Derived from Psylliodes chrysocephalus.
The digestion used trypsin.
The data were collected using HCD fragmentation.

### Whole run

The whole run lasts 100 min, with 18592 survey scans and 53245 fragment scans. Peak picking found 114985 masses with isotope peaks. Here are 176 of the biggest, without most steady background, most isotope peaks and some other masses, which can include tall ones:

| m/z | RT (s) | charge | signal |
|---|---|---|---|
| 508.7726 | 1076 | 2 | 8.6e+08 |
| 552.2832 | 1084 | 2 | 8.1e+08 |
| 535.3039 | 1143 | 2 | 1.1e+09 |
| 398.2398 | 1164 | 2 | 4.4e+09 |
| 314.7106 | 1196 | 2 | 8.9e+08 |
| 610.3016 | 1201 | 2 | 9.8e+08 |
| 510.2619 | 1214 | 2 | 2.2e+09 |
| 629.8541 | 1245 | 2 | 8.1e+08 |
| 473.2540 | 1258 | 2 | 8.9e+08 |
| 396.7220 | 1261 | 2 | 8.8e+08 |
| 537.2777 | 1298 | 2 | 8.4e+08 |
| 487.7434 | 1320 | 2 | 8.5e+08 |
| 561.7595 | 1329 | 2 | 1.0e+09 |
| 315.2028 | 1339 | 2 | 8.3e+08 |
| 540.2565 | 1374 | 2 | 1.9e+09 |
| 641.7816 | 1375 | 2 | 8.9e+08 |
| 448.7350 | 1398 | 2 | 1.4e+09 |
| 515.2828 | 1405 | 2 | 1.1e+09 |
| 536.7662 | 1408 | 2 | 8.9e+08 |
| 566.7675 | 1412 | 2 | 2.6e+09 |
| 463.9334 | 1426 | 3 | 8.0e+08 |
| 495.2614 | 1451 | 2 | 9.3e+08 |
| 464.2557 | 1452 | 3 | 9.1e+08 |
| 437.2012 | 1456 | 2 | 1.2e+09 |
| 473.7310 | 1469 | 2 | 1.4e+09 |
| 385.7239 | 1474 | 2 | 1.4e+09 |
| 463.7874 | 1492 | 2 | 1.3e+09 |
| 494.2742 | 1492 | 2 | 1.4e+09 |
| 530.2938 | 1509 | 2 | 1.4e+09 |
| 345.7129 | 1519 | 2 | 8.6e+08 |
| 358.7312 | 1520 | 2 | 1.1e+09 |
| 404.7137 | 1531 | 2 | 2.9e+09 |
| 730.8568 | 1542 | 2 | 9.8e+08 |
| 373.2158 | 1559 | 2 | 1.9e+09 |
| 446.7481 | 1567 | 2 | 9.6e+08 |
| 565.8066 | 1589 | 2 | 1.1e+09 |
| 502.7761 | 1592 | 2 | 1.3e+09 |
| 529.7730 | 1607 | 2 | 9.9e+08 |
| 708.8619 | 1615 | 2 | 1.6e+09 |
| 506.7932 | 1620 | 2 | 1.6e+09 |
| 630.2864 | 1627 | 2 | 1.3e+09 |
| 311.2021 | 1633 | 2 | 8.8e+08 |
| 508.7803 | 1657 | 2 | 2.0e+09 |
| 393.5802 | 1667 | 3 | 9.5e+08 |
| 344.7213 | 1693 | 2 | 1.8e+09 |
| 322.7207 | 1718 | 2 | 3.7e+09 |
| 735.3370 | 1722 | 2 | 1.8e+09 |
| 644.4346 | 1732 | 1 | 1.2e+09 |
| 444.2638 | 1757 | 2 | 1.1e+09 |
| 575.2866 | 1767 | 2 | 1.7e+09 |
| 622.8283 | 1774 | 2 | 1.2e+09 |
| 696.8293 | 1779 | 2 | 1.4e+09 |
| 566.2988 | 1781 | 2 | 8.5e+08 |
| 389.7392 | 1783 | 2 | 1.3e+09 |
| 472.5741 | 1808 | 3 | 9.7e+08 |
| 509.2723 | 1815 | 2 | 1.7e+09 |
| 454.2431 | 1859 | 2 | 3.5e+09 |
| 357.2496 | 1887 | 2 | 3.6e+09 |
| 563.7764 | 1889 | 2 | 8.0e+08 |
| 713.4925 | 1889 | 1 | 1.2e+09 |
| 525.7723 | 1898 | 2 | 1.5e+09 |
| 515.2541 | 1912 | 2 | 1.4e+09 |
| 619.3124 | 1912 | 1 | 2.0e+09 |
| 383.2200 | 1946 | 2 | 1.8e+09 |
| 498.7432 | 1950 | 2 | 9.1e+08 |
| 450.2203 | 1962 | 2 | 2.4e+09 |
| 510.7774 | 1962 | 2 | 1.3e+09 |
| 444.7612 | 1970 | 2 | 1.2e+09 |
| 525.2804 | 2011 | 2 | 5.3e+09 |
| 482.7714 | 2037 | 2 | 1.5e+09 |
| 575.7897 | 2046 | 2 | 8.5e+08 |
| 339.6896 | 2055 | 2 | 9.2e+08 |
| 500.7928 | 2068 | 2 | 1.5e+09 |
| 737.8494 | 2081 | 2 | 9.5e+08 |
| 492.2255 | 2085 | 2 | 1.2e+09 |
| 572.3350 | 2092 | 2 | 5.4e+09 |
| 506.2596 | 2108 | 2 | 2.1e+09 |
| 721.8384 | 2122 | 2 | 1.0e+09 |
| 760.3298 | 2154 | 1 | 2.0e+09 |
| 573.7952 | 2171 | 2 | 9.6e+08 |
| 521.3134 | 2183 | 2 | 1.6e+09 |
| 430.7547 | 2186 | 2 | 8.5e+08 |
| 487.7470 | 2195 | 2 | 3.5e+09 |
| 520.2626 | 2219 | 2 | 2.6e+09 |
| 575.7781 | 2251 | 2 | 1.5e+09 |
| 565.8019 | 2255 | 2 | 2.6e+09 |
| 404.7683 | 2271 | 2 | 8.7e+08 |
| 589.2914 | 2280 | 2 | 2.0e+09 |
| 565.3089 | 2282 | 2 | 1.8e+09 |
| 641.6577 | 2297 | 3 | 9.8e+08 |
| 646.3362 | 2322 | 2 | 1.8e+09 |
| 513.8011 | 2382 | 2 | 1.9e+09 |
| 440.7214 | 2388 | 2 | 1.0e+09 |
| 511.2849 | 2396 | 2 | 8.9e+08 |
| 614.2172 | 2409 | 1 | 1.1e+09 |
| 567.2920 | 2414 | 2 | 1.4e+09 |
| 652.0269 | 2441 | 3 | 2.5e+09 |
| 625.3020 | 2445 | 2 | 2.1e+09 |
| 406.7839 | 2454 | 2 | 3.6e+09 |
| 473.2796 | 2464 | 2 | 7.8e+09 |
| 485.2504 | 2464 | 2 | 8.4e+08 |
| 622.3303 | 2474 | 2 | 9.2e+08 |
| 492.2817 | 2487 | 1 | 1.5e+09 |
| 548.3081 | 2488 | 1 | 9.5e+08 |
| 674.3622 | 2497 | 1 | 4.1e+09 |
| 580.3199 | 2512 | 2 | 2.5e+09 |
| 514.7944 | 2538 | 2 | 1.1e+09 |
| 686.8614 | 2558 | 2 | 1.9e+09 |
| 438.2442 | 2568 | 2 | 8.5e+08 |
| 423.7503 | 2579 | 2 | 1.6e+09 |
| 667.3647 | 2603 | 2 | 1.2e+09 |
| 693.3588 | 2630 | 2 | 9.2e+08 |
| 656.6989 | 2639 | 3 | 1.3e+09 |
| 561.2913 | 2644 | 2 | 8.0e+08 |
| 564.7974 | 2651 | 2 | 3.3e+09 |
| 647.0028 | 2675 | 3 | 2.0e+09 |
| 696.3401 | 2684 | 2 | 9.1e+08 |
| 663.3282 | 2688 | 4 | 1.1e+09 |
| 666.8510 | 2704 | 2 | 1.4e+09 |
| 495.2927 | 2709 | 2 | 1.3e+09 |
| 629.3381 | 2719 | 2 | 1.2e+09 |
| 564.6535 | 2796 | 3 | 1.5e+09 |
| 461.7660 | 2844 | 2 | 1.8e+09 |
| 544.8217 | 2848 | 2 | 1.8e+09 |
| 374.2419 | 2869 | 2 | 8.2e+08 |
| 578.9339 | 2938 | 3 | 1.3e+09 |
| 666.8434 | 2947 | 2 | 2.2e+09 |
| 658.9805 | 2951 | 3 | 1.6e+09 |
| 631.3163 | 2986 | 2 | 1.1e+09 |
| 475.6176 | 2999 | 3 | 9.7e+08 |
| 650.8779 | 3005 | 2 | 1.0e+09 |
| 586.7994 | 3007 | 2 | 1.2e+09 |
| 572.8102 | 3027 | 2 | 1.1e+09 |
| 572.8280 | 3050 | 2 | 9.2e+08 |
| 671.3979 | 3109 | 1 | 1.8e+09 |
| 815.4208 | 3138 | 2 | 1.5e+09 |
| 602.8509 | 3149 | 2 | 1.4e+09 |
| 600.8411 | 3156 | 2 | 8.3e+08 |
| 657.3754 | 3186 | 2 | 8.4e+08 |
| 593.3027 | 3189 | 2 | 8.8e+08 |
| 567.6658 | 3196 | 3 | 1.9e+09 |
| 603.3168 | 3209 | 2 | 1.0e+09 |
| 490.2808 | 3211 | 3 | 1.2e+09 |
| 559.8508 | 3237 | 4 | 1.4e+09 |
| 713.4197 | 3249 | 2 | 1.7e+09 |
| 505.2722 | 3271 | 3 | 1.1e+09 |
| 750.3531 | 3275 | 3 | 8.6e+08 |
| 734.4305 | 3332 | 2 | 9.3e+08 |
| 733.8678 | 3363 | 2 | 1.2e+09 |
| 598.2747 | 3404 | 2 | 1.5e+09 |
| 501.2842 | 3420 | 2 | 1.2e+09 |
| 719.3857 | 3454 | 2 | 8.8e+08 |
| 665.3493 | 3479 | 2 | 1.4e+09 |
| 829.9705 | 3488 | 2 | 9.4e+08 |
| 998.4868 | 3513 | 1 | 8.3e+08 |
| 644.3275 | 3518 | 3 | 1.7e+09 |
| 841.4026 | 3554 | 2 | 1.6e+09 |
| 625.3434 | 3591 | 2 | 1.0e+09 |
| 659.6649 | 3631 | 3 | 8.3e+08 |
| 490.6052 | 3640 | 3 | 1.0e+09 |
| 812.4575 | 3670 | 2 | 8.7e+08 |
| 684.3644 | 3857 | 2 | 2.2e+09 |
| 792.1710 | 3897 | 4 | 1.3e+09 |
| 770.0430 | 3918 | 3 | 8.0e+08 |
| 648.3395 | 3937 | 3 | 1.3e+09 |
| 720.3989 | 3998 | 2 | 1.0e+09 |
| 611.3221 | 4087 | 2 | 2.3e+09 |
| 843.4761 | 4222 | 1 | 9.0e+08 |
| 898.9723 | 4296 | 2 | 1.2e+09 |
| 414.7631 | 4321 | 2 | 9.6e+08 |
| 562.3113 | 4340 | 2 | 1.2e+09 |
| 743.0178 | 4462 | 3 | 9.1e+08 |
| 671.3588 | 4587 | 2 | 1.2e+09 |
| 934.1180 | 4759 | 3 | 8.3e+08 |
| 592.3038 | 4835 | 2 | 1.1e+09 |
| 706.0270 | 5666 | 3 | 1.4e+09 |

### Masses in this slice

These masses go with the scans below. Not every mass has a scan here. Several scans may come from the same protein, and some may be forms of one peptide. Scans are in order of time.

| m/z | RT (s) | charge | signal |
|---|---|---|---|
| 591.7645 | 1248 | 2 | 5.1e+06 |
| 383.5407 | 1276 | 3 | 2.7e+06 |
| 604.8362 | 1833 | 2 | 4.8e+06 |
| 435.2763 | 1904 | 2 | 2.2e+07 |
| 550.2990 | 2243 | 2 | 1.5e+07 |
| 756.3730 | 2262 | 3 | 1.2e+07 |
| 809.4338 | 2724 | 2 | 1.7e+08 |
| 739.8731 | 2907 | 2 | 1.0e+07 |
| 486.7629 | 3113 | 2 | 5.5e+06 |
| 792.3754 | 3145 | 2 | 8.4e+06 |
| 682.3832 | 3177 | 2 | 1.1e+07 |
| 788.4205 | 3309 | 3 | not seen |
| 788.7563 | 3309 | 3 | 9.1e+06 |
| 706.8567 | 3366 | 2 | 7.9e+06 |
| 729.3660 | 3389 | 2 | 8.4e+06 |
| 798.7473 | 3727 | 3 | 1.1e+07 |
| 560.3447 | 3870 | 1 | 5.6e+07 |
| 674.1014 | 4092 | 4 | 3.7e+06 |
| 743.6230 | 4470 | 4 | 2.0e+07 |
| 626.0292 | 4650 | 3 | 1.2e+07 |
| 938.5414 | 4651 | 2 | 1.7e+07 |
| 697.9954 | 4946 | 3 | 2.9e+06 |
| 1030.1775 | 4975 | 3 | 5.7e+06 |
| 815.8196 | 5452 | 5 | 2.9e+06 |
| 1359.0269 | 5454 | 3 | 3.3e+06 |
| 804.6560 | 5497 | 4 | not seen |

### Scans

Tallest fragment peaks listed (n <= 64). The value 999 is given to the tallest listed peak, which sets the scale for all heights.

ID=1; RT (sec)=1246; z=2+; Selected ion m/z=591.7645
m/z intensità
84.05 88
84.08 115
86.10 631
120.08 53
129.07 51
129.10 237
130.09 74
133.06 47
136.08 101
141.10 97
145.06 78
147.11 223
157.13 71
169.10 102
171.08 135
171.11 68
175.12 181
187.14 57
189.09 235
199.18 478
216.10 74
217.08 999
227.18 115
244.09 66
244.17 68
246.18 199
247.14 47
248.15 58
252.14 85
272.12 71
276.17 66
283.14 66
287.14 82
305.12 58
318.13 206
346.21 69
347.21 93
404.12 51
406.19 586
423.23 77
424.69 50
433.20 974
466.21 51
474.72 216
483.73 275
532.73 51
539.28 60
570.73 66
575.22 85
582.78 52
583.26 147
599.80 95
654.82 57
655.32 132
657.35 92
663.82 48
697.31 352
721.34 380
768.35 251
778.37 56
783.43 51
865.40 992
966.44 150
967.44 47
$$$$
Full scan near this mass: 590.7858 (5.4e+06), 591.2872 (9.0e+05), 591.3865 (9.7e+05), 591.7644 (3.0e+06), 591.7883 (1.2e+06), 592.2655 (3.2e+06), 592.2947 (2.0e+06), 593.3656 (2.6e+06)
Fragment assignments: 175.12 (y1), 276.17 (y2), 423.23 (y3), 583.26 (y4), 697.31 (y5), 768.35 (y6), 865.40 (y7), 433.20 (y7²⁺), 966.44 (y8), 483.73 (y8²⁺), 217.08 (b2), 318.13 (b3), 424.69 (y7-NH3²⁺), 474.72 (y8-H2O²⁺), 532.73 (y9-NH3²⁺), 189.09 (a2), 141.10 (internal-PA-CO), 169.10 (internal-PA), 283.14 (internal-PAN), 120.08 (imm. F)
Possible identities: {"TDTPANC(+57.02)FTR": 0.99}
From: Indole-3-acetaldehyde oxidase (PSYICH_LOCUS11867, A0A9P0GDF5)

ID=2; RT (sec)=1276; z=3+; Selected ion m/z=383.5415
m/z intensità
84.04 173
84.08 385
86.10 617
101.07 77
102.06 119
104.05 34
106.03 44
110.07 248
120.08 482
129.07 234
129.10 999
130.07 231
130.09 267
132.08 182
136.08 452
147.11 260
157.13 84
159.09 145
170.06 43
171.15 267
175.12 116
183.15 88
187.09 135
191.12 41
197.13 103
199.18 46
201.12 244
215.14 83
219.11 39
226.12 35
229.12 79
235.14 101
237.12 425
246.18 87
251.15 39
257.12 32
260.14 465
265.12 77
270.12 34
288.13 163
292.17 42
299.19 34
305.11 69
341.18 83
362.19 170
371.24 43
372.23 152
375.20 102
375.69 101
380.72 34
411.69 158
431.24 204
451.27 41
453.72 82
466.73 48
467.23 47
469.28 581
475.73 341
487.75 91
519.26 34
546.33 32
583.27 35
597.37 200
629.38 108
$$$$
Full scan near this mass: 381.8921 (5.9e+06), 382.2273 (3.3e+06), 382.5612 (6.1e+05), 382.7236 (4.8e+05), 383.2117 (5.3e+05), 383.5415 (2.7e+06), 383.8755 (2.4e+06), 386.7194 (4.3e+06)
Fragment assignments: 147.11 (y1), 372.23 (y4), 469.28 (y5), 235.14 (y5²⁺), 597.37 (y6), 299.19 (y6²⁺), 380.72 (y7²⁺), 431.24 (y8²⁺), 288.13 (b2), 129.10 (y1-H2O), 130.09 (y1-NH3), 201.12 (y2-NH3), 270.12 (b2-H2O), 260.14 (a2), 226.12 (internal-PGA), 84.08 (imm. K-NH3), 136.08 (imm. Y), 159.09 (imm. W)
Possible identities: {"TWTYKPPGAK": 0.99}
From: Indole-3-acetaldehyde oxidase (PSYICH_LOCUS11867, A0A9P0GDF5)

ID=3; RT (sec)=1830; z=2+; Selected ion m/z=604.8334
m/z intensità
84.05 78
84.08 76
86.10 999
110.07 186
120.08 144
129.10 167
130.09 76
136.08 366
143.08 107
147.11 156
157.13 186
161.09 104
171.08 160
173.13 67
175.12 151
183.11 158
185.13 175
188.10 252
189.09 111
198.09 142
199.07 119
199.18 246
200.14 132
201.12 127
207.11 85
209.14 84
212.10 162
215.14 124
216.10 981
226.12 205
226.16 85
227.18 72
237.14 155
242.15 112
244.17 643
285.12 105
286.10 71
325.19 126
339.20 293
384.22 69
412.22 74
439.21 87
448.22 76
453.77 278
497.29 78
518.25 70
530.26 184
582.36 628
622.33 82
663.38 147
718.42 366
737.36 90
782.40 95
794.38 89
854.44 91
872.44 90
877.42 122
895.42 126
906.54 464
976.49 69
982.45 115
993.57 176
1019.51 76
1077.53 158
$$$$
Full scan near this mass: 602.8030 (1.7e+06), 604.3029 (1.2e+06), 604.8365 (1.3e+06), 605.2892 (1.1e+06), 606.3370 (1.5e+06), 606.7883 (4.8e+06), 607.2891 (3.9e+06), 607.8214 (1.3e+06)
Fragment assignments: 147.11 (y1), 244.17 (y2), 582.36 (y5), 906.54 (y8), 453.77 (y8²⁺), 993.57 (y9), 497.29 (y9²⁺), 216.10 (b2), 129.10 (y1-H2O), 130.09 (y1-NH3), 226.16 (y2-H2O), 198.09 (b2-H2O), 199.07 (b2-NH3), 285.12 (b3-H2O), 286.10 (b3-NH3), 188.10 (a2), 161.09 (internal-TS-CO), 171.08 (internal-TS-H2O), 189.09 (internal-TS), 212.10 (internal-PN), 226.12 (internal-PQ), 242.15 (internal-QI), 325.19 (internal-PNI), 339.20 (internal-IPQ), 663.38 (internal-PNIPQI), 84.05 (imm. Q-NH3), 84.08 (imm. K-NH3), 86.10 (imm. L/I)
Possible identities: {"NTSPNIPQIPK": 0.99}
From: Indole-3-acetaldehyde oxidase (PSYICH_LOCUS11867, A0A9P0GDF5)

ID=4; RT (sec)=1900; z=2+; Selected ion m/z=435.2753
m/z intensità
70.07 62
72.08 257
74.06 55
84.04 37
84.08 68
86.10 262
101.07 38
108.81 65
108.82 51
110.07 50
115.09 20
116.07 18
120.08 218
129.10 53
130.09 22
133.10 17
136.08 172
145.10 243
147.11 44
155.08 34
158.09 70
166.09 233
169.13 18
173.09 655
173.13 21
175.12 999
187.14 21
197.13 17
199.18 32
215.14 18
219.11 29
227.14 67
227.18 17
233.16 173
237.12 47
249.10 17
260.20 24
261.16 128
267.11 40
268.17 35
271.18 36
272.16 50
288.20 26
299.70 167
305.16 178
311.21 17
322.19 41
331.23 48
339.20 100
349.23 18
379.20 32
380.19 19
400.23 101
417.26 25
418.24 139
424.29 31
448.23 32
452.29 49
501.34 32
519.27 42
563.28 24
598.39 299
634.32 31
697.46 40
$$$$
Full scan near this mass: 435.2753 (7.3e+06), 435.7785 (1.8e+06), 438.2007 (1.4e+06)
Fragment assignments: 147.11 (y1), 260.20 (y2), 331.23 (y3), 501.34 (y5), 598.39 (y6), 299.70 (y6²⁺), 697.46 (y7), 349.23 (y7²⁺), 173.09 (b2), 272.16 (b3), 129.10 (y1-H2O), 130.09 (y1-NH3), 155.08 (b2-H2O), 74.06 (a1), 145.10 (a2), 268.17 (internal-AVP), 339.20 (internal-PGIA), 452.29 (internal-PGIAL), 70.07 (imm. P), 72.08 (imm. V), 84.08 (imm. K-NH3), 86.10 (imm. L/I)
Possible identities: {"TAVPGIALK": 0.99}
From: Dehydrogenase/reductase SDR family member 4 (PSYICH_LOCUS5197, A0A9P0CM38)

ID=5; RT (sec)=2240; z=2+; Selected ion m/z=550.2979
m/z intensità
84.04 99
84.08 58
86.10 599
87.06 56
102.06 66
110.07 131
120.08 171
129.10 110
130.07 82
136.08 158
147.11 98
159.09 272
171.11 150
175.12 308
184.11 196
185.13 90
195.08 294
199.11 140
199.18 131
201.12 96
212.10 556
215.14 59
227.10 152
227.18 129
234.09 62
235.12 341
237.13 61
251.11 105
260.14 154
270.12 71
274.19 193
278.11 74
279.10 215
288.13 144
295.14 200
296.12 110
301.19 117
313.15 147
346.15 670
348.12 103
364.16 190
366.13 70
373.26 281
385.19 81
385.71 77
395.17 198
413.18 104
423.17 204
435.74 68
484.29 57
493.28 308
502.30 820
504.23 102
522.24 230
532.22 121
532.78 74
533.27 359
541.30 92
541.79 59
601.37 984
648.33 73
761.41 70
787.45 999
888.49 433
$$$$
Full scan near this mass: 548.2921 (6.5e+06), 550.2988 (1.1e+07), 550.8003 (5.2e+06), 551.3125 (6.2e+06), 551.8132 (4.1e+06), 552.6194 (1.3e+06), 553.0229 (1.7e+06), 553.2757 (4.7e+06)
Fragment assignments: 175.12 (y1), 274.19 (y2), 373.26 (y3), 502.30 (y4), 601.37 (y5), 301.19 (y5²⁺), 787.45 (y6), 888.49 (y7), 493.28 (y8²⁺), 212.10 (b2), 313.15 (b3), 484.29 (y4-H2O), 385.71 (y6-NH3²⁺), 435.74 (y7-H2O²⁺), 195.08 (b2-NH3), 295.14 (b3-H2O), 296.12 (b3-NH3), 87.06 (a1), 184.11 (a2), 541.30 (p-H2O²⁺), 541.79 (p-NH3²⁺), 171.11 (internal-PT-CO), 199.11 (internal-PT), 260.14 (internal-TW-CO), 270.12 (internal-TW-H2O), 288.13 (internal-TW), 385.19 (internal-PTW), 84.04 (imm. E-H2O), 102.06 (imm. E), 159.09 (imm. W)
Possible identities: {"NPTWVEVVR": 0.99}
From: Indole-3-acetaldehyde oxidase (PSYICH_LOCUS11867, A0A9P0GDF5)

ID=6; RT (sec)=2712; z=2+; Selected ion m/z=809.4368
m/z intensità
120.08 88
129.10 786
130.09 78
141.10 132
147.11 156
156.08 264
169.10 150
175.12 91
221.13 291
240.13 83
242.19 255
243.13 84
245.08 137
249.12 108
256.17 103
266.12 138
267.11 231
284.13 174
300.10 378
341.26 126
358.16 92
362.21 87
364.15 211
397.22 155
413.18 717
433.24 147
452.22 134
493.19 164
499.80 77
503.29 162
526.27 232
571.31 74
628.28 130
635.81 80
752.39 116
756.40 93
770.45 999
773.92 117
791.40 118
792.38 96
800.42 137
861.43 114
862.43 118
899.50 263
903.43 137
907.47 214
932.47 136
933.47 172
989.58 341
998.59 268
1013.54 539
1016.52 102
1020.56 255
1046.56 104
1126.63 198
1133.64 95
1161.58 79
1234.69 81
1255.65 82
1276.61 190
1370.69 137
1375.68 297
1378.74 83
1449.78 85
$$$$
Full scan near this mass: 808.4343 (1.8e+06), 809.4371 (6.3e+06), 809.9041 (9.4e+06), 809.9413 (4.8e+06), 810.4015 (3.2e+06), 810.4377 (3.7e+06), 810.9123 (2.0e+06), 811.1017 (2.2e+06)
Fragment assignments: 147.11 (y1), 907.47 (y9), 1020.56 (y10), 1133.64 (y11), 1234.69 (y12), 1378.74 (y14), 1449.78 (y15), 773.92 (y16²⁺), 169.10 (b2), 240.13 (b3), 129.10 (y1-H2O), 130.09 (y1-NH3), 242.19 (y2-H2O), 141.10 (a2)
Possible identities: {"APAGSTILSVDTSSALK": 0.90}
From: Indole-3-acetaldehyde oxidase (PSYICH_LOCUS11867, A0A9P0GDF5)
Probably co-isolated: TFDELNEPAVSAAVR/2 at m/z 809.90, with 175.12 (y1), 249.12 (b2), 364.15 (b3), 493.19 (b4), 503.29 (y5), 770.45 (y8), 899.50 (y9), 1013.54 (y10), 1126.63 (y11), 1370.69 (y13)

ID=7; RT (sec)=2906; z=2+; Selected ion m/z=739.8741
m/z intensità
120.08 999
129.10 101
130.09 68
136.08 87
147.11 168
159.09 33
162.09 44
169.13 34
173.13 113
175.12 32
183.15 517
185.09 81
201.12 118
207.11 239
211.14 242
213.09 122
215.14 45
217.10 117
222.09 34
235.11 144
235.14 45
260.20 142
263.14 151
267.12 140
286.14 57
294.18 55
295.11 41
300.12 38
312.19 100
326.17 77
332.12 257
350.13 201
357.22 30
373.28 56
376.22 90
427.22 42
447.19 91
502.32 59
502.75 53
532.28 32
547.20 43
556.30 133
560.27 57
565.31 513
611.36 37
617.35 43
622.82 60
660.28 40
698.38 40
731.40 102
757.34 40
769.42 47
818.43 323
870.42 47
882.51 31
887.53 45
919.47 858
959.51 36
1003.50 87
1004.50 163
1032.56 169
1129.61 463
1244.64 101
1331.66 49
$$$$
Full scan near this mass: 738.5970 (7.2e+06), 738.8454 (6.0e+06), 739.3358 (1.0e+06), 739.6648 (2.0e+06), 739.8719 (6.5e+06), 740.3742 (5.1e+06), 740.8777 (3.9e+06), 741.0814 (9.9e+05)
Fragment assignments: 147.11 (y1), 260.20 (y2), 373.28 (y3), 502.32 (y4), 617.35 (y5), 731.40 (y6), 818.43 (y7), 919.47 (y8), 1032.56 (y9), 1129.61 (y10), 565.31 (y10²⁺), 1244.64 (y11), 622.82 (y11²⁺), 1331.66 (y12), 235.11 (b2), 350.13 (b3), 447.19 (b4), 560.27 (b5), 129.10 (y1-H2O), 130.09 (y1-NH3), 556.30 (y10-H2O²⁺), 217.10 (b2-H2O), 332.12 (b3-H2O), 207.11 (a2), 532.28 (a5), 183.15 (internal-PI-CO), 185.09 (internal-DP-CO), 211.14 (internal-PI), 213.09 (internal-DP), 215.14 (internal-IT), 294.18 (internal-PIT-H2O), 300.12 (internal-SDP), 312.19 (internal-PIT), 326.17 (internal-DPI), 427.22 (internal-DPIT), 120.08 (imm. F)
Possible identities: {"FSDPITSNDEILK": 0.99}
From: Dehydrogenase/reductase SDR family member 4 (PSYICH_LOCUS5197, A0A9P0CM38)

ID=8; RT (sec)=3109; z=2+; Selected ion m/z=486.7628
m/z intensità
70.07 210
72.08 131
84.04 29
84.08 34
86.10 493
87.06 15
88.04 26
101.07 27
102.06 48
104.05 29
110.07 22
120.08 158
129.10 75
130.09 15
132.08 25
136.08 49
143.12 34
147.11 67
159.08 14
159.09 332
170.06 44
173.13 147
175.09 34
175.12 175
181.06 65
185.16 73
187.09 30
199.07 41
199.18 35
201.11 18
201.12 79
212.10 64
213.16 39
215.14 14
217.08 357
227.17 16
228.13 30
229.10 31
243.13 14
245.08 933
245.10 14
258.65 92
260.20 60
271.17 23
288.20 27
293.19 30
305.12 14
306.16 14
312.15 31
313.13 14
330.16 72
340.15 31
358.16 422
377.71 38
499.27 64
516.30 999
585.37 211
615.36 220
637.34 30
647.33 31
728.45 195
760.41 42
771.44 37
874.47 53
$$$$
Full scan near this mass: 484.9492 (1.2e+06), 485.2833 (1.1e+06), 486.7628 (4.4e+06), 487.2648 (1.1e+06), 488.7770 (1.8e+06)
Fragment assignments: 175.12 (y1), 288.20 (y2), 516.30 (y4), 258.65 (y4²⁺), 615.36 (y5), 728.45 (y6), 245.08 (b2), 358.16 (b3), 271.17 (y2-NH3), 499.27 (y4-NH3), 340.15 (b3-H2O), 88.04 (a1), 217.08 (a2), 330.16 (a3), 185.16 (internal-LV-CO), 201.11 (internal-PM-CO), 213.16 (internal-LV), 215.14 (internal-EL-CO), 229.10 (internal-PM), 243.13 (internal-EL), 70.07 (imm. P), 72.08 (imm. V), 84.04 (imm. E-H2O), 86.10 (imm. L/I), 102.06 (imm. E), 104.05 (imm. M)
Possible identities: {"DELVPMLR": 0.99}
From: ADP-ribosylation factor-like protein 1 (PSYICH_LOCUS6089, A0A9P0CS04)

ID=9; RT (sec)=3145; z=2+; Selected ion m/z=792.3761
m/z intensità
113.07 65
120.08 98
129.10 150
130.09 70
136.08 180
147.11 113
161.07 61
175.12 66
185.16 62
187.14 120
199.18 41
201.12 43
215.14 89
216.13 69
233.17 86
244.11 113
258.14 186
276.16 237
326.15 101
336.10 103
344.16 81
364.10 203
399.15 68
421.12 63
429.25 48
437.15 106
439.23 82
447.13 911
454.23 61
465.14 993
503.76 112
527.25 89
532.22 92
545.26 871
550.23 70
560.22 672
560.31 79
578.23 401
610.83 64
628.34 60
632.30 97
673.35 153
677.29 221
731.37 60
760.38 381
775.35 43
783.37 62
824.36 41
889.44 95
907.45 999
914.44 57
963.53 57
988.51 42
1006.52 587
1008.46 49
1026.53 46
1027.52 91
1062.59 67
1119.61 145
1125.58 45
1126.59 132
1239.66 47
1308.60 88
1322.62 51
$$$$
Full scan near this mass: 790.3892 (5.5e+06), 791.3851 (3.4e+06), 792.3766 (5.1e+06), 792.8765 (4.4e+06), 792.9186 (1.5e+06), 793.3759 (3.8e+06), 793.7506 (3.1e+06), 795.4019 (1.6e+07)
Fragment assignments: 147.11 (y1), 276.16 (y2), 545.26 (y5), 673.35 (y6), 760.38 (y7), 907.45 (y8), 454.23 (y8²⁺), 1006.52 (y9), 503.76 (y9²⁺), 1119.61 (y10), 560.31 (y10²⁺), 610.83 (y11²⁺), 364.10 (b3), 465.14 (b4), 578.23 (b5), 677.29 (b6), 824.36 (b7), 1308.60 (b12), 129.10 (y1-H2O), 130.09 (y1-NH3), 258.14 (y2-H2O), 527.25 (y5-H2O), 889.44 (y8-H2O), 988.51 (y9-H2O), 447.13 (b4-H2O), 560.22 (b5-H2O), 336.10 (a3), 437.15 (a4), 550.23 (a5), 783.37 (p-H2O²⁺), 187.14 (internal-TL-CO), 215.14 (internal-TL), 216.13 (internal-SK), 399.15 (internal-PGDE), 120.08 (imm. F), 136.08 (imm. Y)
Possible identities: {"C(+39.99)GYTLVFSKPGDEK": 0.70}
From: Ubiquitin-ribosomal protein eS31 fusion protein (PSYICH_LOCUS10367, A0A9P0D404), if the peptide is right

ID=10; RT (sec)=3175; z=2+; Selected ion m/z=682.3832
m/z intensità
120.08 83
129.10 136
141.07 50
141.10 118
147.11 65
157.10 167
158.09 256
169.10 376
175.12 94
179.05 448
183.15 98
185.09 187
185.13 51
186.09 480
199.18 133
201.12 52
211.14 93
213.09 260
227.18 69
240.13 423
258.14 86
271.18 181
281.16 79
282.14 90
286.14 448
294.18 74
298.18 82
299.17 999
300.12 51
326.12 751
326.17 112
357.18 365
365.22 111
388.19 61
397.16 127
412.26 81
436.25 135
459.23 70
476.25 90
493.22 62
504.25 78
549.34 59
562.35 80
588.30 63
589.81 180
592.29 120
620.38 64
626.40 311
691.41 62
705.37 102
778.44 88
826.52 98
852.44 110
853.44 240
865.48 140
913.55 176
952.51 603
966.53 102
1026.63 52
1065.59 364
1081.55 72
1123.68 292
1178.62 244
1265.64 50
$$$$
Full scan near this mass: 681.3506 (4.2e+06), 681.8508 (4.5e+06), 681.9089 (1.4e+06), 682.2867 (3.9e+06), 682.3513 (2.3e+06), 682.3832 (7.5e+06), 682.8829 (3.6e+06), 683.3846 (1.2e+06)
Fragment assignments: 147.11 (y1), 294.18 (y2), 365.22 (y3), 436.25 (y4), 549.34 (y5), 620.38 (y6), 691.41 (y7), 778.44 (y8), 865.48 (y9), 952.51 (y10), 1065.59 (y11), 186.09 (b2), 299.17 (b3), 412.26 (b4), 129.10 (y1-H2O), 281.16 (b3-H2O), 282.14 (b3-NH3), 158.09 (a2), 271.18 (a3), 120.08 (imm. F)
Possible identities: {"NALISSSAALAAFK": 0.99}
From: Indole-3-acetaldehyde oxidase (PSYICH_LOCUS11867, A0A9P0GDF5)

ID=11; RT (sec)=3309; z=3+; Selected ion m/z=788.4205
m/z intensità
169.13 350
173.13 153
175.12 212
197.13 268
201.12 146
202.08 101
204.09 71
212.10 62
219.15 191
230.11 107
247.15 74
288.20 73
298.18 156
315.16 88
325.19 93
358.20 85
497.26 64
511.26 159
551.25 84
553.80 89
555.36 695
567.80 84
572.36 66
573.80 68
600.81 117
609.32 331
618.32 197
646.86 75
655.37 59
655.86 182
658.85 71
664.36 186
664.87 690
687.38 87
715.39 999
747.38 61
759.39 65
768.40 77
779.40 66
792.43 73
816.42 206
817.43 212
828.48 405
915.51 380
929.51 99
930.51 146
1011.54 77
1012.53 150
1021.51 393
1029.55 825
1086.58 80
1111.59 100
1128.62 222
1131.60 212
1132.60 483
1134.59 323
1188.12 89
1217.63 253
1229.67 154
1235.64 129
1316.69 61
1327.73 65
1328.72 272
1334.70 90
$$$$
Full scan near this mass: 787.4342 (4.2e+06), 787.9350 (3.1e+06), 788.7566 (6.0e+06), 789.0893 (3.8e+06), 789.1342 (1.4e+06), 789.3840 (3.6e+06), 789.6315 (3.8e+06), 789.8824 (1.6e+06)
Fragment assignments: 175.12 (y1), 288.20 (y2), 555.36 (y5), 715.39 (y6), 358.20 (y6²⁺), 828.48 (y7), 915.51 (y8), 1029.55 (y9), 1128.62 (y10), 1229.67 (y11), 230.11 (b3), 655.37 (b7), 792.43 (b8), 1021.51 (b10), 511.26 (b10²⁺), 1134.59 (b11), 567.80 (b11²⁺), 1235.64 (b12), 618.32 (b12²⁺), 1334.70 (b13), 768.40 (b15²⁺), 1011.54 (y9-H2O), 1012.53 (y9-NH3), 1111.59 (y10-NH3), 212.10 (b3-H2O), 325.19 (b4-H2O), 1217.63 (b12-H2O), 609.32 (b12-H2O²⁺), 1316.69 (b13-H2O), 658.85 (b13-H2O²⁺), 759.39 (b15-H2O²⁺), 816.42 (b16-NH3²⁺), 173.13 (internal-SL-CO), 201.12 (internal-SL), 202.08 (internal-NS), 315.16 (internal-TVN)
Possible identities: {"AASLQLAHDNITVNSIC(+57.02)PGLIR": 0.99}
From: Dehydrogenase/reductase SDR family member 4 (PSYICH_LOCUS5197, A0A9P0CM38)
Probably co-isolated: FVPVTTLEDVQAVR/2 at m/z 787.43, with 247.15 (b2), 687.38 (y6), 929.51 (y8), 1131.60 (y10), 1327.73 (y12)

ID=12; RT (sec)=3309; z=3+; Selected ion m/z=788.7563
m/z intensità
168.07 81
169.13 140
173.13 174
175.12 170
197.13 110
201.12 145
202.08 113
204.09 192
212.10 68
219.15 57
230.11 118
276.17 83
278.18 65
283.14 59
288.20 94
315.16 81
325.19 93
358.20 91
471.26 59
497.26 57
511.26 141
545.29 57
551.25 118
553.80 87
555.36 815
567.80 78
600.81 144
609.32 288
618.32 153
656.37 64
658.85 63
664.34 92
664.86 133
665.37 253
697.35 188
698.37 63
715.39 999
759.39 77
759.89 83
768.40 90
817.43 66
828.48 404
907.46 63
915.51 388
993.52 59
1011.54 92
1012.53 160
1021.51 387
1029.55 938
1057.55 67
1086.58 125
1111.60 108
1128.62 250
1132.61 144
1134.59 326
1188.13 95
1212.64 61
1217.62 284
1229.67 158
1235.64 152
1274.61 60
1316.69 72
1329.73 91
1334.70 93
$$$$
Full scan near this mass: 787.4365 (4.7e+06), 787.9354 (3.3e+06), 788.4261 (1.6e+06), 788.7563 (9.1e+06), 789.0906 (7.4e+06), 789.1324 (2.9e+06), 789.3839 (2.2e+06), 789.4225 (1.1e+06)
Fragment assignments: 175.12 (y1), 288.20 (y2), 555.36 (y5), 278.18 (y5²⁺), 715.39 (y6), 358.20 (y6²⁺), 828.48 (y7), 915.51 (y8), 1029.55 (y9), 1128.62 (y10), 1229.67 (y11), 230.11 (b3), 471.26 (b5), 907.46 (b9), 1021.51 (b10), 511.26 (b10²⁺), 1134.59 (b11), 567.80 (b11²⁺), 1235.64 (b12), 618.32 (b12²⁺), 1334.70 (b13), 768.40 (b15²⁺), 698.37 (y6-NH3), 1011.54 (y9-H2O), 1012.53 (y9-NH3), 1111.60 (y10-NH3), 1212.64 (y11-NH3), 212.10 (b3-H2O), 325.19 (b4-H2O), 1217.62 (b12-H2O), 609.32 (b12-H2O²⁺), 1316.69 (b13-H2O), 658.85 (b13-H2O²⁺), 759.39 (b15-H2O²⁺), 759.89 (b15-NH3²⁺), 173.13 (internal-SL-CO), 201.12 (internal-SL), 202.08 (internal-NS), 315.16 (internal-TVN)
Possible identities: {"AASLQLAHDNITVNSIC(+57.02)PGLIR selected as M+1": 0.99}
From: Dehydrogenase/reductase SDR family member 4 (PSYICH_LOCUS5197, A0A9P0CM38)

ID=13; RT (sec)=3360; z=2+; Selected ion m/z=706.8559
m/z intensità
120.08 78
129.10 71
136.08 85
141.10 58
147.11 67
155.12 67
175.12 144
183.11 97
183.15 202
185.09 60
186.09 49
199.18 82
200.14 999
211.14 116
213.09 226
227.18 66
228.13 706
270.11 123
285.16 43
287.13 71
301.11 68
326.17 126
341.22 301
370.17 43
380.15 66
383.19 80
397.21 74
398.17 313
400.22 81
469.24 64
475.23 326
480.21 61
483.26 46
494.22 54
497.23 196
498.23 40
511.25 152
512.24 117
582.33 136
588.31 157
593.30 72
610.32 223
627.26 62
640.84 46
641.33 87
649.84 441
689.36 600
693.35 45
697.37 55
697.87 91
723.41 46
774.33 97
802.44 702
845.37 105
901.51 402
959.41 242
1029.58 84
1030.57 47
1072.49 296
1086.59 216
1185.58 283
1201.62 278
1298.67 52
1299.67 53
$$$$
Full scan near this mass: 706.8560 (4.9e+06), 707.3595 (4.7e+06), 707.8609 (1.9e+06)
Fragment assignments: 147.11 (y1), 397.21 (y3), 512.24 (y4), 627.26 (y5), 774.33 (y6), 845.37 (y7), 959.41 (y8), 480.21 (y8²⁺), 1072.49 (y9), 1185.58 (y10), 593.30 (y10²⁺), 1298.67 (y11), 649.84 (y11²⁺), 228.13 (b2), 341.22 (b3), 129.10 (y1-H2O), 494.22 (y4-H2O), 640.84 (y11-H2O²⁺), 641.33 (y11-NH3²⁺), 200.14 (a2), 186.09 (internal-NA), 199.18 (internal-II-CO), 227.18 (internal-II), 120.08 (imm. F), 136.08 (imm. Y)
Possible identities: {"NIILNAFDDSYK": 0.99}
From: Indole-3-acetaldehyde oxidase (PSYICH_LOCUS11867, A0A9P0GDF5)

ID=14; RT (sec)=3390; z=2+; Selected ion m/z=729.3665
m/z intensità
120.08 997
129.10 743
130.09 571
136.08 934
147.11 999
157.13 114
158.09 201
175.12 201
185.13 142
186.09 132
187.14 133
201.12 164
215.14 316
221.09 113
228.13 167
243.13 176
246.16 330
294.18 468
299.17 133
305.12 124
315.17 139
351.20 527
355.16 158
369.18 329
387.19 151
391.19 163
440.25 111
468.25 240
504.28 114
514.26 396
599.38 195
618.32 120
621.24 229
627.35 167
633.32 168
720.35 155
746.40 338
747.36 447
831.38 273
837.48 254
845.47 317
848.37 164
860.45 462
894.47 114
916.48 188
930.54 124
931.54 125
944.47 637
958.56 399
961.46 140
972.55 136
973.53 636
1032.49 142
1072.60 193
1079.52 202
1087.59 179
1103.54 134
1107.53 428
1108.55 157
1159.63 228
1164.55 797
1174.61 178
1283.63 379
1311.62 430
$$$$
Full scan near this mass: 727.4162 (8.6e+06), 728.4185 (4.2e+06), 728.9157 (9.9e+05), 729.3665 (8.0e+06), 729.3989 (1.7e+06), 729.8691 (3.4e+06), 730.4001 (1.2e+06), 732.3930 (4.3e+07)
Fragment assignments: 147.11 (y1), 294.18 (y2), 351.20 (y3), 514.26 (y4), 627.35 (y5), 837.48 (y7), 621.24 (b5), 831.38 (b7), 944.47 (b8), 1107.53 (b9), 1164.55 (b10), 1311.62 (b11), 129.10 (y1-H2O), 130.09 (y1-NH3), 1283.63 (a11), 720.35 (p-H2O²⁺), 221.09 (internal-GY), 120.08 (imm. F), 136.08 (imm. Y)
Possible identities: {"C(+39.99)TGYRPILYGFK": 0.65}
From: Indole-3-acetaldehyde oxidase (PSYICH_LOCUS11867, A0A9P0GDF5), if the peptide is right

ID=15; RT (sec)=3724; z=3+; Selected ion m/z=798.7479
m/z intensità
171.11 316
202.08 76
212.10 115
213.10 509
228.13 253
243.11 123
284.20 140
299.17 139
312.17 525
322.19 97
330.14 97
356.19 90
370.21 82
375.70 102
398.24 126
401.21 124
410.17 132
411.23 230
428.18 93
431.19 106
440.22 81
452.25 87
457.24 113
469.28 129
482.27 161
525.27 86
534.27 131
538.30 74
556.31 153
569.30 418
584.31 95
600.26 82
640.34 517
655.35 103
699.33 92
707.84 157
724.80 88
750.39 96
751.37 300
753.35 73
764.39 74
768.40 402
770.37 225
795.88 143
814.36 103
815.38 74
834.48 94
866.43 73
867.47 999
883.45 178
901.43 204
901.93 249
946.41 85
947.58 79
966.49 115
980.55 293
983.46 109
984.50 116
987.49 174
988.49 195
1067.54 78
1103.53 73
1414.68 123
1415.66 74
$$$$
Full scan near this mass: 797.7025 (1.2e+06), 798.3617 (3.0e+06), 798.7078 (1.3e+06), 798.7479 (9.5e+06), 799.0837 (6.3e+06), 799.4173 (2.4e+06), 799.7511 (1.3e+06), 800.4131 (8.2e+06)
Fragment assignments: no ion series assigned
Possible identities: no peptide assigned

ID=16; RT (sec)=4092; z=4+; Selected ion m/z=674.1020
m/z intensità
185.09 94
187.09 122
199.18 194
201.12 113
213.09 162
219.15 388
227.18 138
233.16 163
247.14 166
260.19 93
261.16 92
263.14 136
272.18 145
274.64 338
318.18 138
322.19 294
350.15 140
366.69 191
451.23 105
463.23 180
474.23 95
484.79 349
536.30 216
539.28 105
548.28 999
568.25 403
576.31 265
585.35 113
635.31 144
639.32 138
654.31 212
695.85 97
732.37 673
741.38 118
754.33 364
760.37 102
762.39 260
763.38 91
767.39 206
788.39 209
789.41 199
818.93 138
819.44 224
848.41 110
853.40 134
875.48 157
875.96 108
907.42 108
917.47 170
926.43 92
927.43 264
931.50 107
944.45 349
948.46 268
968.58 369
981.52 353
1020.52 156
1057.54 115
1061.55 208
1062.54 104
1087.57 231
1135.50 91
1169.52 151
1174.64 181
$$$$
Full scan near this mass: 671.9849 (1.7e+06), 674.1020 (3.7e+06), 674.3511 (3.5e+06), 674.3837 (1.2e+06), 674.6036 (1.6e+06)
Fragment assignments: 322.19 (y2), 451.23 (y3), 548.28 (y4), 274.64 (y4²⁺), 635.31 (y5), 732.37 (y6), 366.69 (y6²⁺), 944.45 (y8), 1057.54 (y9), 760.37 (y13²⁺), 247.14 (b2), 948.46 (b8), 1061.55 (b9), 1174.64 (b10), 762.39 (b13²⁺), 818.93 (b14²⁺), 875.48 (b15²⁺), 981.52 (b17²⁺), 926.43 (y8-H2O), 927.43 (y8-NH3), 219.15 (a2), 185.09 (internal-PS), 199.18 (internal-II-CO), 201.12 (internal-SL), 213.09 (internal-PD), 227.18 (internal-II), 350.15 (internal-PDH), 463.23 (internal-IPDH), 576.31 (internal-PDHIL), 819.44 (b14²⁺ 13C)
Possible identities: {"VFESLDKEIIPDHILPDPSPEFR": 0.99}
From: Indole-3-acetaldehyde oxidase (PSYICH_LOCUS11867, A0A9P0GDF5)

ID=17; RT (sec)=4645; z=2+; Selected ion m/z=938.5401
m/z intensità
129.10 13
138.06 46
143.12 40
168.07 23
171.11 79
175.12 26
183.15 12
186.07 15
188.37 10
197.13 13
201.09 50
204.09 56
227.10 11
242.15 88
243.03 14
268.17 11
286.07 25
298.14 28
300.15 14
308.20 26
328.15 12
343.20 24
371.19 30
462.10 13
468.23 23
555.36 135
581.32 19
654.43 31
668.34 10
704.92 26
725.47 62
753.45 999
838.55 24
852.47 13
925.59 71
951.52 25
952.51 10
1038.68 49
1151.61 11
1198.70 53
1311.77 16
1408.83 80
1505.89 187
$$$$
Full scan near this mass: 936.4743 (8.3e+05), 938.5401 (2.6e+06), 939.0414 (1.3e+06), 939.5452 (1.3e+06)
Fragment assignments: 175.12 (y1), 555.36 (y5), 654.43 (y6), 725.47 (y7), 838.55 (y8), 925.59 (y9), 1038.68 (y10), 1198.70 (y11), 1311.77 (y12), 1408.83 (y13), 704.92 (y13²⁺), 1505.89 (y14), 753.45 (y14²⁺), 171.11 (b2), 242.15 (b3), 371.19 (b4), 1151.61 (b11), 143.12 (a2), 343.20 (a4), 197.13 (internal-VP), 201.09 (internal-AE), 227.10 (internal-EP), 268.17 (internal-AVP), 298.14 (internal-AEP), 300.15 (internal-VAE), 308.20 (internal-PPL), 468.23 (internal-PPLC(+57.02)), 668.34 (internal-PPLC(+57.02)LS)
Possible identities: {"AVAEPPLC(+57.02)LSIAVPLAVR": 0.99}
From: Indole-3-acetaldehyde oxidase (PSYICH_LOCUS11867, A0A9P0GDF5)

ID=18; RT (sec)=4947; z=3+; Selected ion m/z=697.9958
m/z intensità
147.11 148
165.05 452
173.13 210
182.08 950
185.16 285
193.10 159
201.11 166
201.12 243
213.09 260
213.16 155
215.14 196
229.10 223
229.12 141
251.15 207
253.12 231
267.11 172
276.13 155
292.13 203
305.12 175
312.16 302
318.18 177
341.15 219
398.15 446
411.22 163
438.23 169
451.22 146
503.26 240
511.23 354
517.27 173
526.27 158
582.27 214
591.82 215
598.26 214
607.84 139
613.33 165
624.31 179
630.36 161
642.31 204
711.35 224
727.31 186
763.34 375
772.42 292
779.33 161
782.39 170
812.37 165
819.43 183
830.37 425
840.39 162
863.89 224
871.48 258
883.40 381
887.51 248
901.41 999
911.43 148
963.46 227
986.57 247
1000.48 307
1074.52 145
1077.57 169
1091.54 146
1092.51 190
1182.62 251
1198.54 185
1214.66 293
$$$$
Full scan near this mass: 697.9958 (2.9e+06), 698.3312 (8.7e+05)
Fragment assignments: 182.08 (y1), 253.12 (y2), 503.26 (y4), 763.34 (y6), 963.46 (y8), 1092.51 (y9), 642.31 (b7), 830.37 (b9), 901.41 (b10), 1000.48 (b11), 863.89 (b17²⁺), 438.23 (b5-H2O), 883.40 (b10-H2O), 1198.54 (b13-H2O), 911.43 (b18-H2O²⁺), 398.15 (internal-MEH), 511.23 (internal-IMEH)
Possible identities: {"SPGTLEGMGAVESIMEHIAY": 0.99}
From: Indole-3-acetaldehyde oxidase (PSYICH_LOCUS11867, A0A9P0GDF5)

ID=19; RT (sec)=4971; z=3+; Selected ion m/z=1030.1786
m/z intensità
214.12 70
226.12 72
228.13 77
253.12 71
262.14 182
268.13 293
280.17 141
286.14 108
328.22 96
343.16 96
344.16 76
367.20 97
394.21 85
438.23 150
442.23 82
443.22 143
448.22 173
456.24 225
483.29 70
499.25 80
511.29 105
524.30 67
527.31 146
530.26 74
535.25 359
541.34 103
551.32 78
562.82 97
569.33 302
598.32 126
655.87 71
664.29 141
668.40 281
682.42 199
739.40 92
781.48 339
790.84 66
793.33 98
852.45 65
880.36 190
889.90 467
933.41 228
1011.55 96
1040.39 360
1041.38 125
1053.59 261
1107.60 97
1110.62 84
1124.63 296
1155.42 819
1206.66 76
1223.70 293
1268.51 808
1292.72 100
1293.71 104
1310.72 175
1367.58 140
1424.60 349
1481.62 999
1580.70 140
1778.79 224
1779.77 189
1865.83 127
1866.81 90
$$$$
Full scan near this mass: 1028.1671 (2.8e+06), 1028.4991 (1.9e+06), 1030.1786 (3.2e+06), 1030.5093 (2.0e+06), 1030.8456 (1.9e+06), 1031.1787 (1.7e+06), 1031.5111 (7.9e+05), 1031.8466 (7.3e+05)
Fragment assignments: 262.14 (y2), 448.22 (y3), 535.25 (y4), 268.13 (y4²⁺), 664.29 (y5), 793.33 (y6), 880.36 (y7), 1040.39 (y8), 1155.42 (y9), 1268.51 (y10), 1367.58 (y11), 1424.60 (y12), 1481.62 (y13), 1580.70 (y14), 790.84 (y14²⁺), 1778.79 (y16), 889.90 (y16²⁺), 1865.83 (y17), 933.41 (y17²⁺), 228.13 (b3), 456.24 (b5), 569.33 (b6), 682.42 (b7), 781.48 (b8), 1053.59 (b11), 1124.63 (b12), 1223.70 (b13), 1310.72 (b14), 438.23 (b5-H2O), 551.32 (b6-H2O), 1107.60 (b12-NH3), 1206.66 (b13-NH3), 1292.72 (b14-H2O), 1293.71 (b14-NH3), 214.12 (internal-VGG), 286.14 (internal-GLD), 343.16 (internal-GGLD), 344.16 (internal-SNAA), 511.29 (internal-PTVGGV)
Possible identities: {"IGGLDILVSNAAVSPTVGGVLDC(+57.02)SEESWDK": 0.99}
From: Dehydrogenase/reductase SDR family member 4 (PSYICH_LOCUS5197, A0A9P0CM38)

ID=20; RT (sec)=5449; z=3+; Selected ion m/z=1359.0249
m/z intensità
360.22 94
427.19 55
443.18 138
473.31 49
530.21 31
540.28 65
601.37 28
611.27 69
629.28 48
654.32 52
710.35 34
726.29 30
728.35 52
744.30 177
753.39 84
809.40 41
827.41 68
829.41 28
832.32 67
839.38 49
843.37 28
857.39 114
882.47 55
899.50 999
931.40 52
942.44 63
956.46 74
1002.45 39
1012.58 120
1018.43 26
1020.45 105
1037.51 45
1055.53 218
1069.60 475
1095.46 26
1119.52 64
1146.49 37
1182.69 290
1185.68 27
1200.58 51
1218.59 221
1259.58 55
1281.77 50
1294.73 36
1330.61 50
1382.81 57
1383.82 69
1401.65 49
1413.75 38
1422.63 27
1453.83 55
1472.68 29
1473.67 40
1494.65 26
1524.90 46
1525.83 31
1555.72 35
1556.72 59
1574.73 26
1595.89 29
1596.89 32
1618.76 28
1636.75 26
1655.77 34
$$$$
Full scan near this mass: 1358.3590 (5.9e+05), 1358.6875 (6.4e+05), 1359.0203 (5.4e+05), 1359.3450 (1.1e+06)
Fragment assignments: 360.22 (y3), 473.31 (y4), 601.37 (y5), 899.50 (y8), 1012.58 (y9), 1069.60 (y10), 1182.69 (y11), 1382.81 (y13), 1453.83 (y14), 728.35 (b7), 827.41 (b8), 942.44 (b9), 1055.53 (b10), 1218.59 (b11), 882.47 (y8-NH3), 809.40 (b8-H2O), 1037.51 (b10-H2O), 1200.58 (b11-H2O), 427.19 (internal-PSNQ), 443.18 (internal-PTED), 530.21 (internal-PTEDS), 540.28 (internal-PSNQI), 629.28 (internal-PTEDSV), 654.32 (internal-PSNQIN), 1383.82 (y13 13C)
Possible identities: {"VVPTEDSVDIYPSSQWMDVSQLAAATVLGIPSNQINVK selected as M+3": 0.65, "VVPTEDSVDIYPSSQ(+0.98)WMDVSQLAAATVLGIPSNQINVK selected as M+2": 0.15, "VVPTEDSVDIYPSSQWMDVSQ(+0.98)LAAATVLGIPSNQINVK selected as M+2": 0.05}
A deamidated peptide is hard to tell from a heavier isotope of the unmodified one.
From: Indole-3-acetaldehyde oxidase (PSYICH_LOCUS11867, A0A9P0GDF5)

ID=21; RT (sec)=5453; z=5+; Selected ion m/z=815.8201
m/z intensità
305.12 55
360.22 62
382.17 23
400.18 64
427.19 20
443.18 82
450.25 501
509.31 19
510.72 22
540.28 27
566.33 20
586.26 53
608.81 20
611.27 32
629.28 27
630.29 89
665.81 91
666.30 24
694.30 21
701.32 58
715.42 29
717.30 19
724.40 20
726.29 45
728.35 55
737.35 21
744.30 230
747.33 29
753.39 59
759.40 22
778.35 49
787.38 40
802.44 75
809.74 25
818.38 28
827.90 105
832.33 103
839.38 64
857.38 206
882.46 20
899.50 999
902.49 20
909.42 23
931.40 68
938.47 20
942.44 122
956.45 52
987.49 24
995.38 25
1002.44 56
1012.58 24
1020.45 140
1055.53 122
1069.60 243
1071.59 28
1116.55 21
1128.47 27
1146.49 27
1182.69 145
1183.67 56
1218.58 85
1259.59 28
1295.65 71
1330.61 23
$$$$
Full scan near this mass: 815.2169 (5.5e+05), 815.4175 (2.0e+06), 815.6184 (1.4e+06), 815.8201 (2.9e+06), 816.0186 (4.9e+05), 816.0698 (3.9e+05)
Fragment assignments: 360.22 (y3), 715.42 (y6), 802.44 (y7), 899.50 (y8), 450.25 (y8²⁺), 1012.58 (y9), 1069.60 (y10), 1182.69 (y11), 728.35 (b7), 942.44 (b9), 1055.53 (b10), 1218.58 (b11), 882.46 (y8-NH3), 400.18 (internal-PSSQ), 427.19 (internal-PSNQ), 443.18 (internal-PTED), 540.28 (internal-PSNQI), 629.28 (internal-PTEDSV), 717.30 (internal-PSSQWM), 630.29 (internal-PTEDSV 13C)
Possible identities: {"VVPTEDSVDIYPSSQWMDVSQLAAATVLGIPSNQINVK selected as M+3": 0.90}
From: Indole-3-acetaldehyde oxidase (PSYICH_LOCUS11867, A0A9P0GDF5)

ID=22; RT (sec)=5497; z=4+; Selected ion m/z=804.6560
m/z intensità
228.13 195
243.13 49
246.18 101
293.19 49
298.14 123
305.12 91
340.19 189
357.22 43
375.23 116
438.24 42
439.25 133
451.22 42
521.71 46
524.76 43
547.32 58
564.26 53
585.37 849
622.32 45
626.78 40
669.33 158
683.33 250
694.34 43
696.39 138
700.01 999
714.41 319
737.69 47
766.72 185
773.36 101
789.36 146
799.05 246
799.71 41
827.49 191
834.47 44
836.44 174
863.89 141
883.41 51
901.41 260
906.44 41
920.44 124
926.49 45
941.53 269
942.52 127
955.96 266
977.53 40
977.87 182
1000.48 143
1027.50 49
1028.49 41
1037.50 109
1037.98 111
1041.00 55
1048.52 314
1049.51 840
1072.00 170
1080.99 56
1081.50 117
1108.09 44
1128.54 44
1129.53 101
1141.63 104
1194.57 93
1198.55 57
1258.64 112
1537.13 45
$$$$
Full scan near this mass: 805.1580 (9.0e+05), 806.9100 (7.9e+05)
Fragment assignments: 246.18 (y2), 375.23 (y3), 585.37 (y5), 293.19 (y5²⁺), 714.41 (y6), 827.49 (y7), 941.53 (y8), 1141.63 (y10), 773.36 (b8), 901.41 (b10), 1000.48 (b11), 1129.53 (b12), 863.89 (b17²⁺), 920.44 (b18²⁺), 955.96 (b19²⁺), 1037.50 (b20²⁺), 1080.99 (b21²⁺), 1194.57 (b23²⁺), 357.22 (y3-H2O), 696.39 (y6-H2O), 438.24 (b5-H2O), 883.41 (b10-H2O), 1198.55 (b13-H2O), 1028.49 (b20-H2O²⁺), 1072.00 (b21-H2O²⁺), 1128.54 (b22-H2O²⁺), 228.13 (internal-LN), 243.13 (internal-LE), 340.19 (internal-LEP), 439.25 (internal-PIEV), 1081.50 (b21²⁺ 13C)
Possible identities: {"SPGTLEGMGAVESIMEHIAYSLNLEPIEVK selected as M+1": 0.98}
From: Indole-3-acetaldehyde oxidase (PSYICH_LOCUS11867, A0A9P0GDF5)

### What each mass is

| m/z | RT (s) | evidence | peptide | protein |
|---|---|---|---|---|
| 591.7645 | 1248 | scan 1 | TDTPANC(+57.02)FTR | Indole-3-acetaldehyde oxidase (A0A9P0GDF5) |
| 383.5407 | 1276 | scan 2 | TWTYKPPGAK | Indole-3-acetaldehyde oxidase (A0A9P0GDF5) |
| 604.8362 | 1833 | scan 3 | NTSPNIPQIPK | Indole-3-acetaldehyde oxidase (A0A9P0GDF5) |
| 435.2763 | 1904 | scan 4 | TAVPGIALK | Dehydrogenase/reductase SDR family member 4 (A0A9P0CM38) |
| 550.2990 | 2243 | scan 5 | NPTWVEVVR | Indole-3-acetaldehyde oxidase (A0A9P0GDF5) |
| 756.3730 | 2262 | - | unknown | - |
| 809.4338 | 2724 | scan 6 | APAGSTILSVDTSSALK | Indole-3-acetaldehyde oxidase (A0A9P0GDF5) |
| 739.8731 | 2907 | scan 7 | FSDPITSNDEILK | Dehydrogenase/reductase SDR family member 4 (A0A9P0CM38) |
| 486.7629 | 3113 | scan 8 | DELVPMLR | ADP-ribosylation factor-like protein 1 (A0A9P0CS04) |
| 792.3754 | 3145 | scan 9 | C(+39.99)GYTLVFSKPGDEK (uncertain) | Ubiquitin-ribosomal protein eS31 fusion protein (A0A9P0D404), if the peptide is right |
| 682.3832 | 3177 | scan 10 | NALISSSAALAAFK | Indole-3-acetaldehyde oxidase (A0A9P0GDF5) |
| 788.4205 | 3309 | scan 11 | AASLQLAHDNITVNSIC(+57.02)PGLIR | Dehydrogenase/reductase SDR family member 4 (A0A9P0CM38) |
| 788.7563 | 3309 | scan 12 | AASLQLAHDNITVNSIC(+57.02)PGLIR selected as M+1 | Dehydrogenase/reductase SDR family member 4 (A0A9P0CM38) |
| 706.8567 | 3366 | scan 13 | NIILNAFDDSYK | Indole-3-acetaldehyde oxidase (A0A9P0GDF5) |
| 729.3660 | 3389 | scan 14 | C(+39.99)TGYRPILYGFK (uncertain) | Indole-3-acetaldehyde oxidase (A0A9P0GDF5), if the peptide is right |
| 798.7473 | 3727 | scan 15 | unknown | - |
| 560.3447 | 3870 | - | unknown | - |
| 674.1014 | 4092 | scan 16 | VFESLDKEIIPDHILPDPSPEFR | Indole-3-acetaldehyde oxidase (A0A9P0GDF5) |
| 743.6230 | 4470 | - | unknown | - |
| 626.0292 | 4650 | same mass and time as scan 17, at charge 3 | AVAEPPLC(+57.02)LSIAVPLAVR | Indole-3-acetaldehyde oxidase (A0A9P0GDF5) |
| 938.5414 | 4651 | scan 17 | AVAEPPLC(+57.02)LSIAVPLAVR | Indole-3-acetaldehyde oxidase (A0A9P0GDF5) |
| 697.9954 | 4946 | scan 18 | SPGTLEGMGAVESIMEHIAY | Indole-3-acetaldehyde oxidase (A0A9P0GDF5) |
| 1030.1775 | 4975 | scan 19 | IGGLDILVSNAAVSPTVGGVLDC(+57.02)SEESWDK | Dehydrogenase/reductase SDR family member 4 (A0A9P0CM38) |
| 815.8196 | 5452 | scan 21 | VVPTEDSVDIYPSSQWMDVSQLAAATVLGIPSNQINVK selected as M+3 | Indole-3-acetaldehyde oxidase (A0A9P0GDF5) |
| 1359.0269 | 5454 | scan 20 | VVPTEDSVDIYPSSQWMDVSQLAAATVLGIPSNQINVK selected as M+3 (uncertain) | Indole-3-acetaldehyde oxidase (A0A9P0GDF5) |
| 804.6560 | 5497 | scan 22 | SPGTLEGMGAVESIMEHIAYSLNLEPIEVK selected as M+1 | Indole-3-acetaldehyde oxidase (A0A9P0GDF5) |

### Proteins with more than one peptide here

- Scans 1, 2, 3, 5, 6, 10, 13, 16, 17, 18, 20, 21 and 22: 12 peptides of Indole-3-acetaldehyde oxidase (PSYICH_LOCUS11867, A0A9P0GDF5). These scans cover residues 373-384, 452-474, 565-581, 712-749, 764-777, 860-899, 902-912, 1053-1061, 1158-1167 and 1192-1209 of its 1252 residues. Scan 14 may belong here too.
- Scans 4, 7, 11, 12 and 19: 4 peptides of Dehydrogenase/reductase SDR family member 4 (PSYICH_LOCUS5197, A0A9P0CM38). These scans cover residues 84-113, 172-193 and 196-217 of its 255 residues.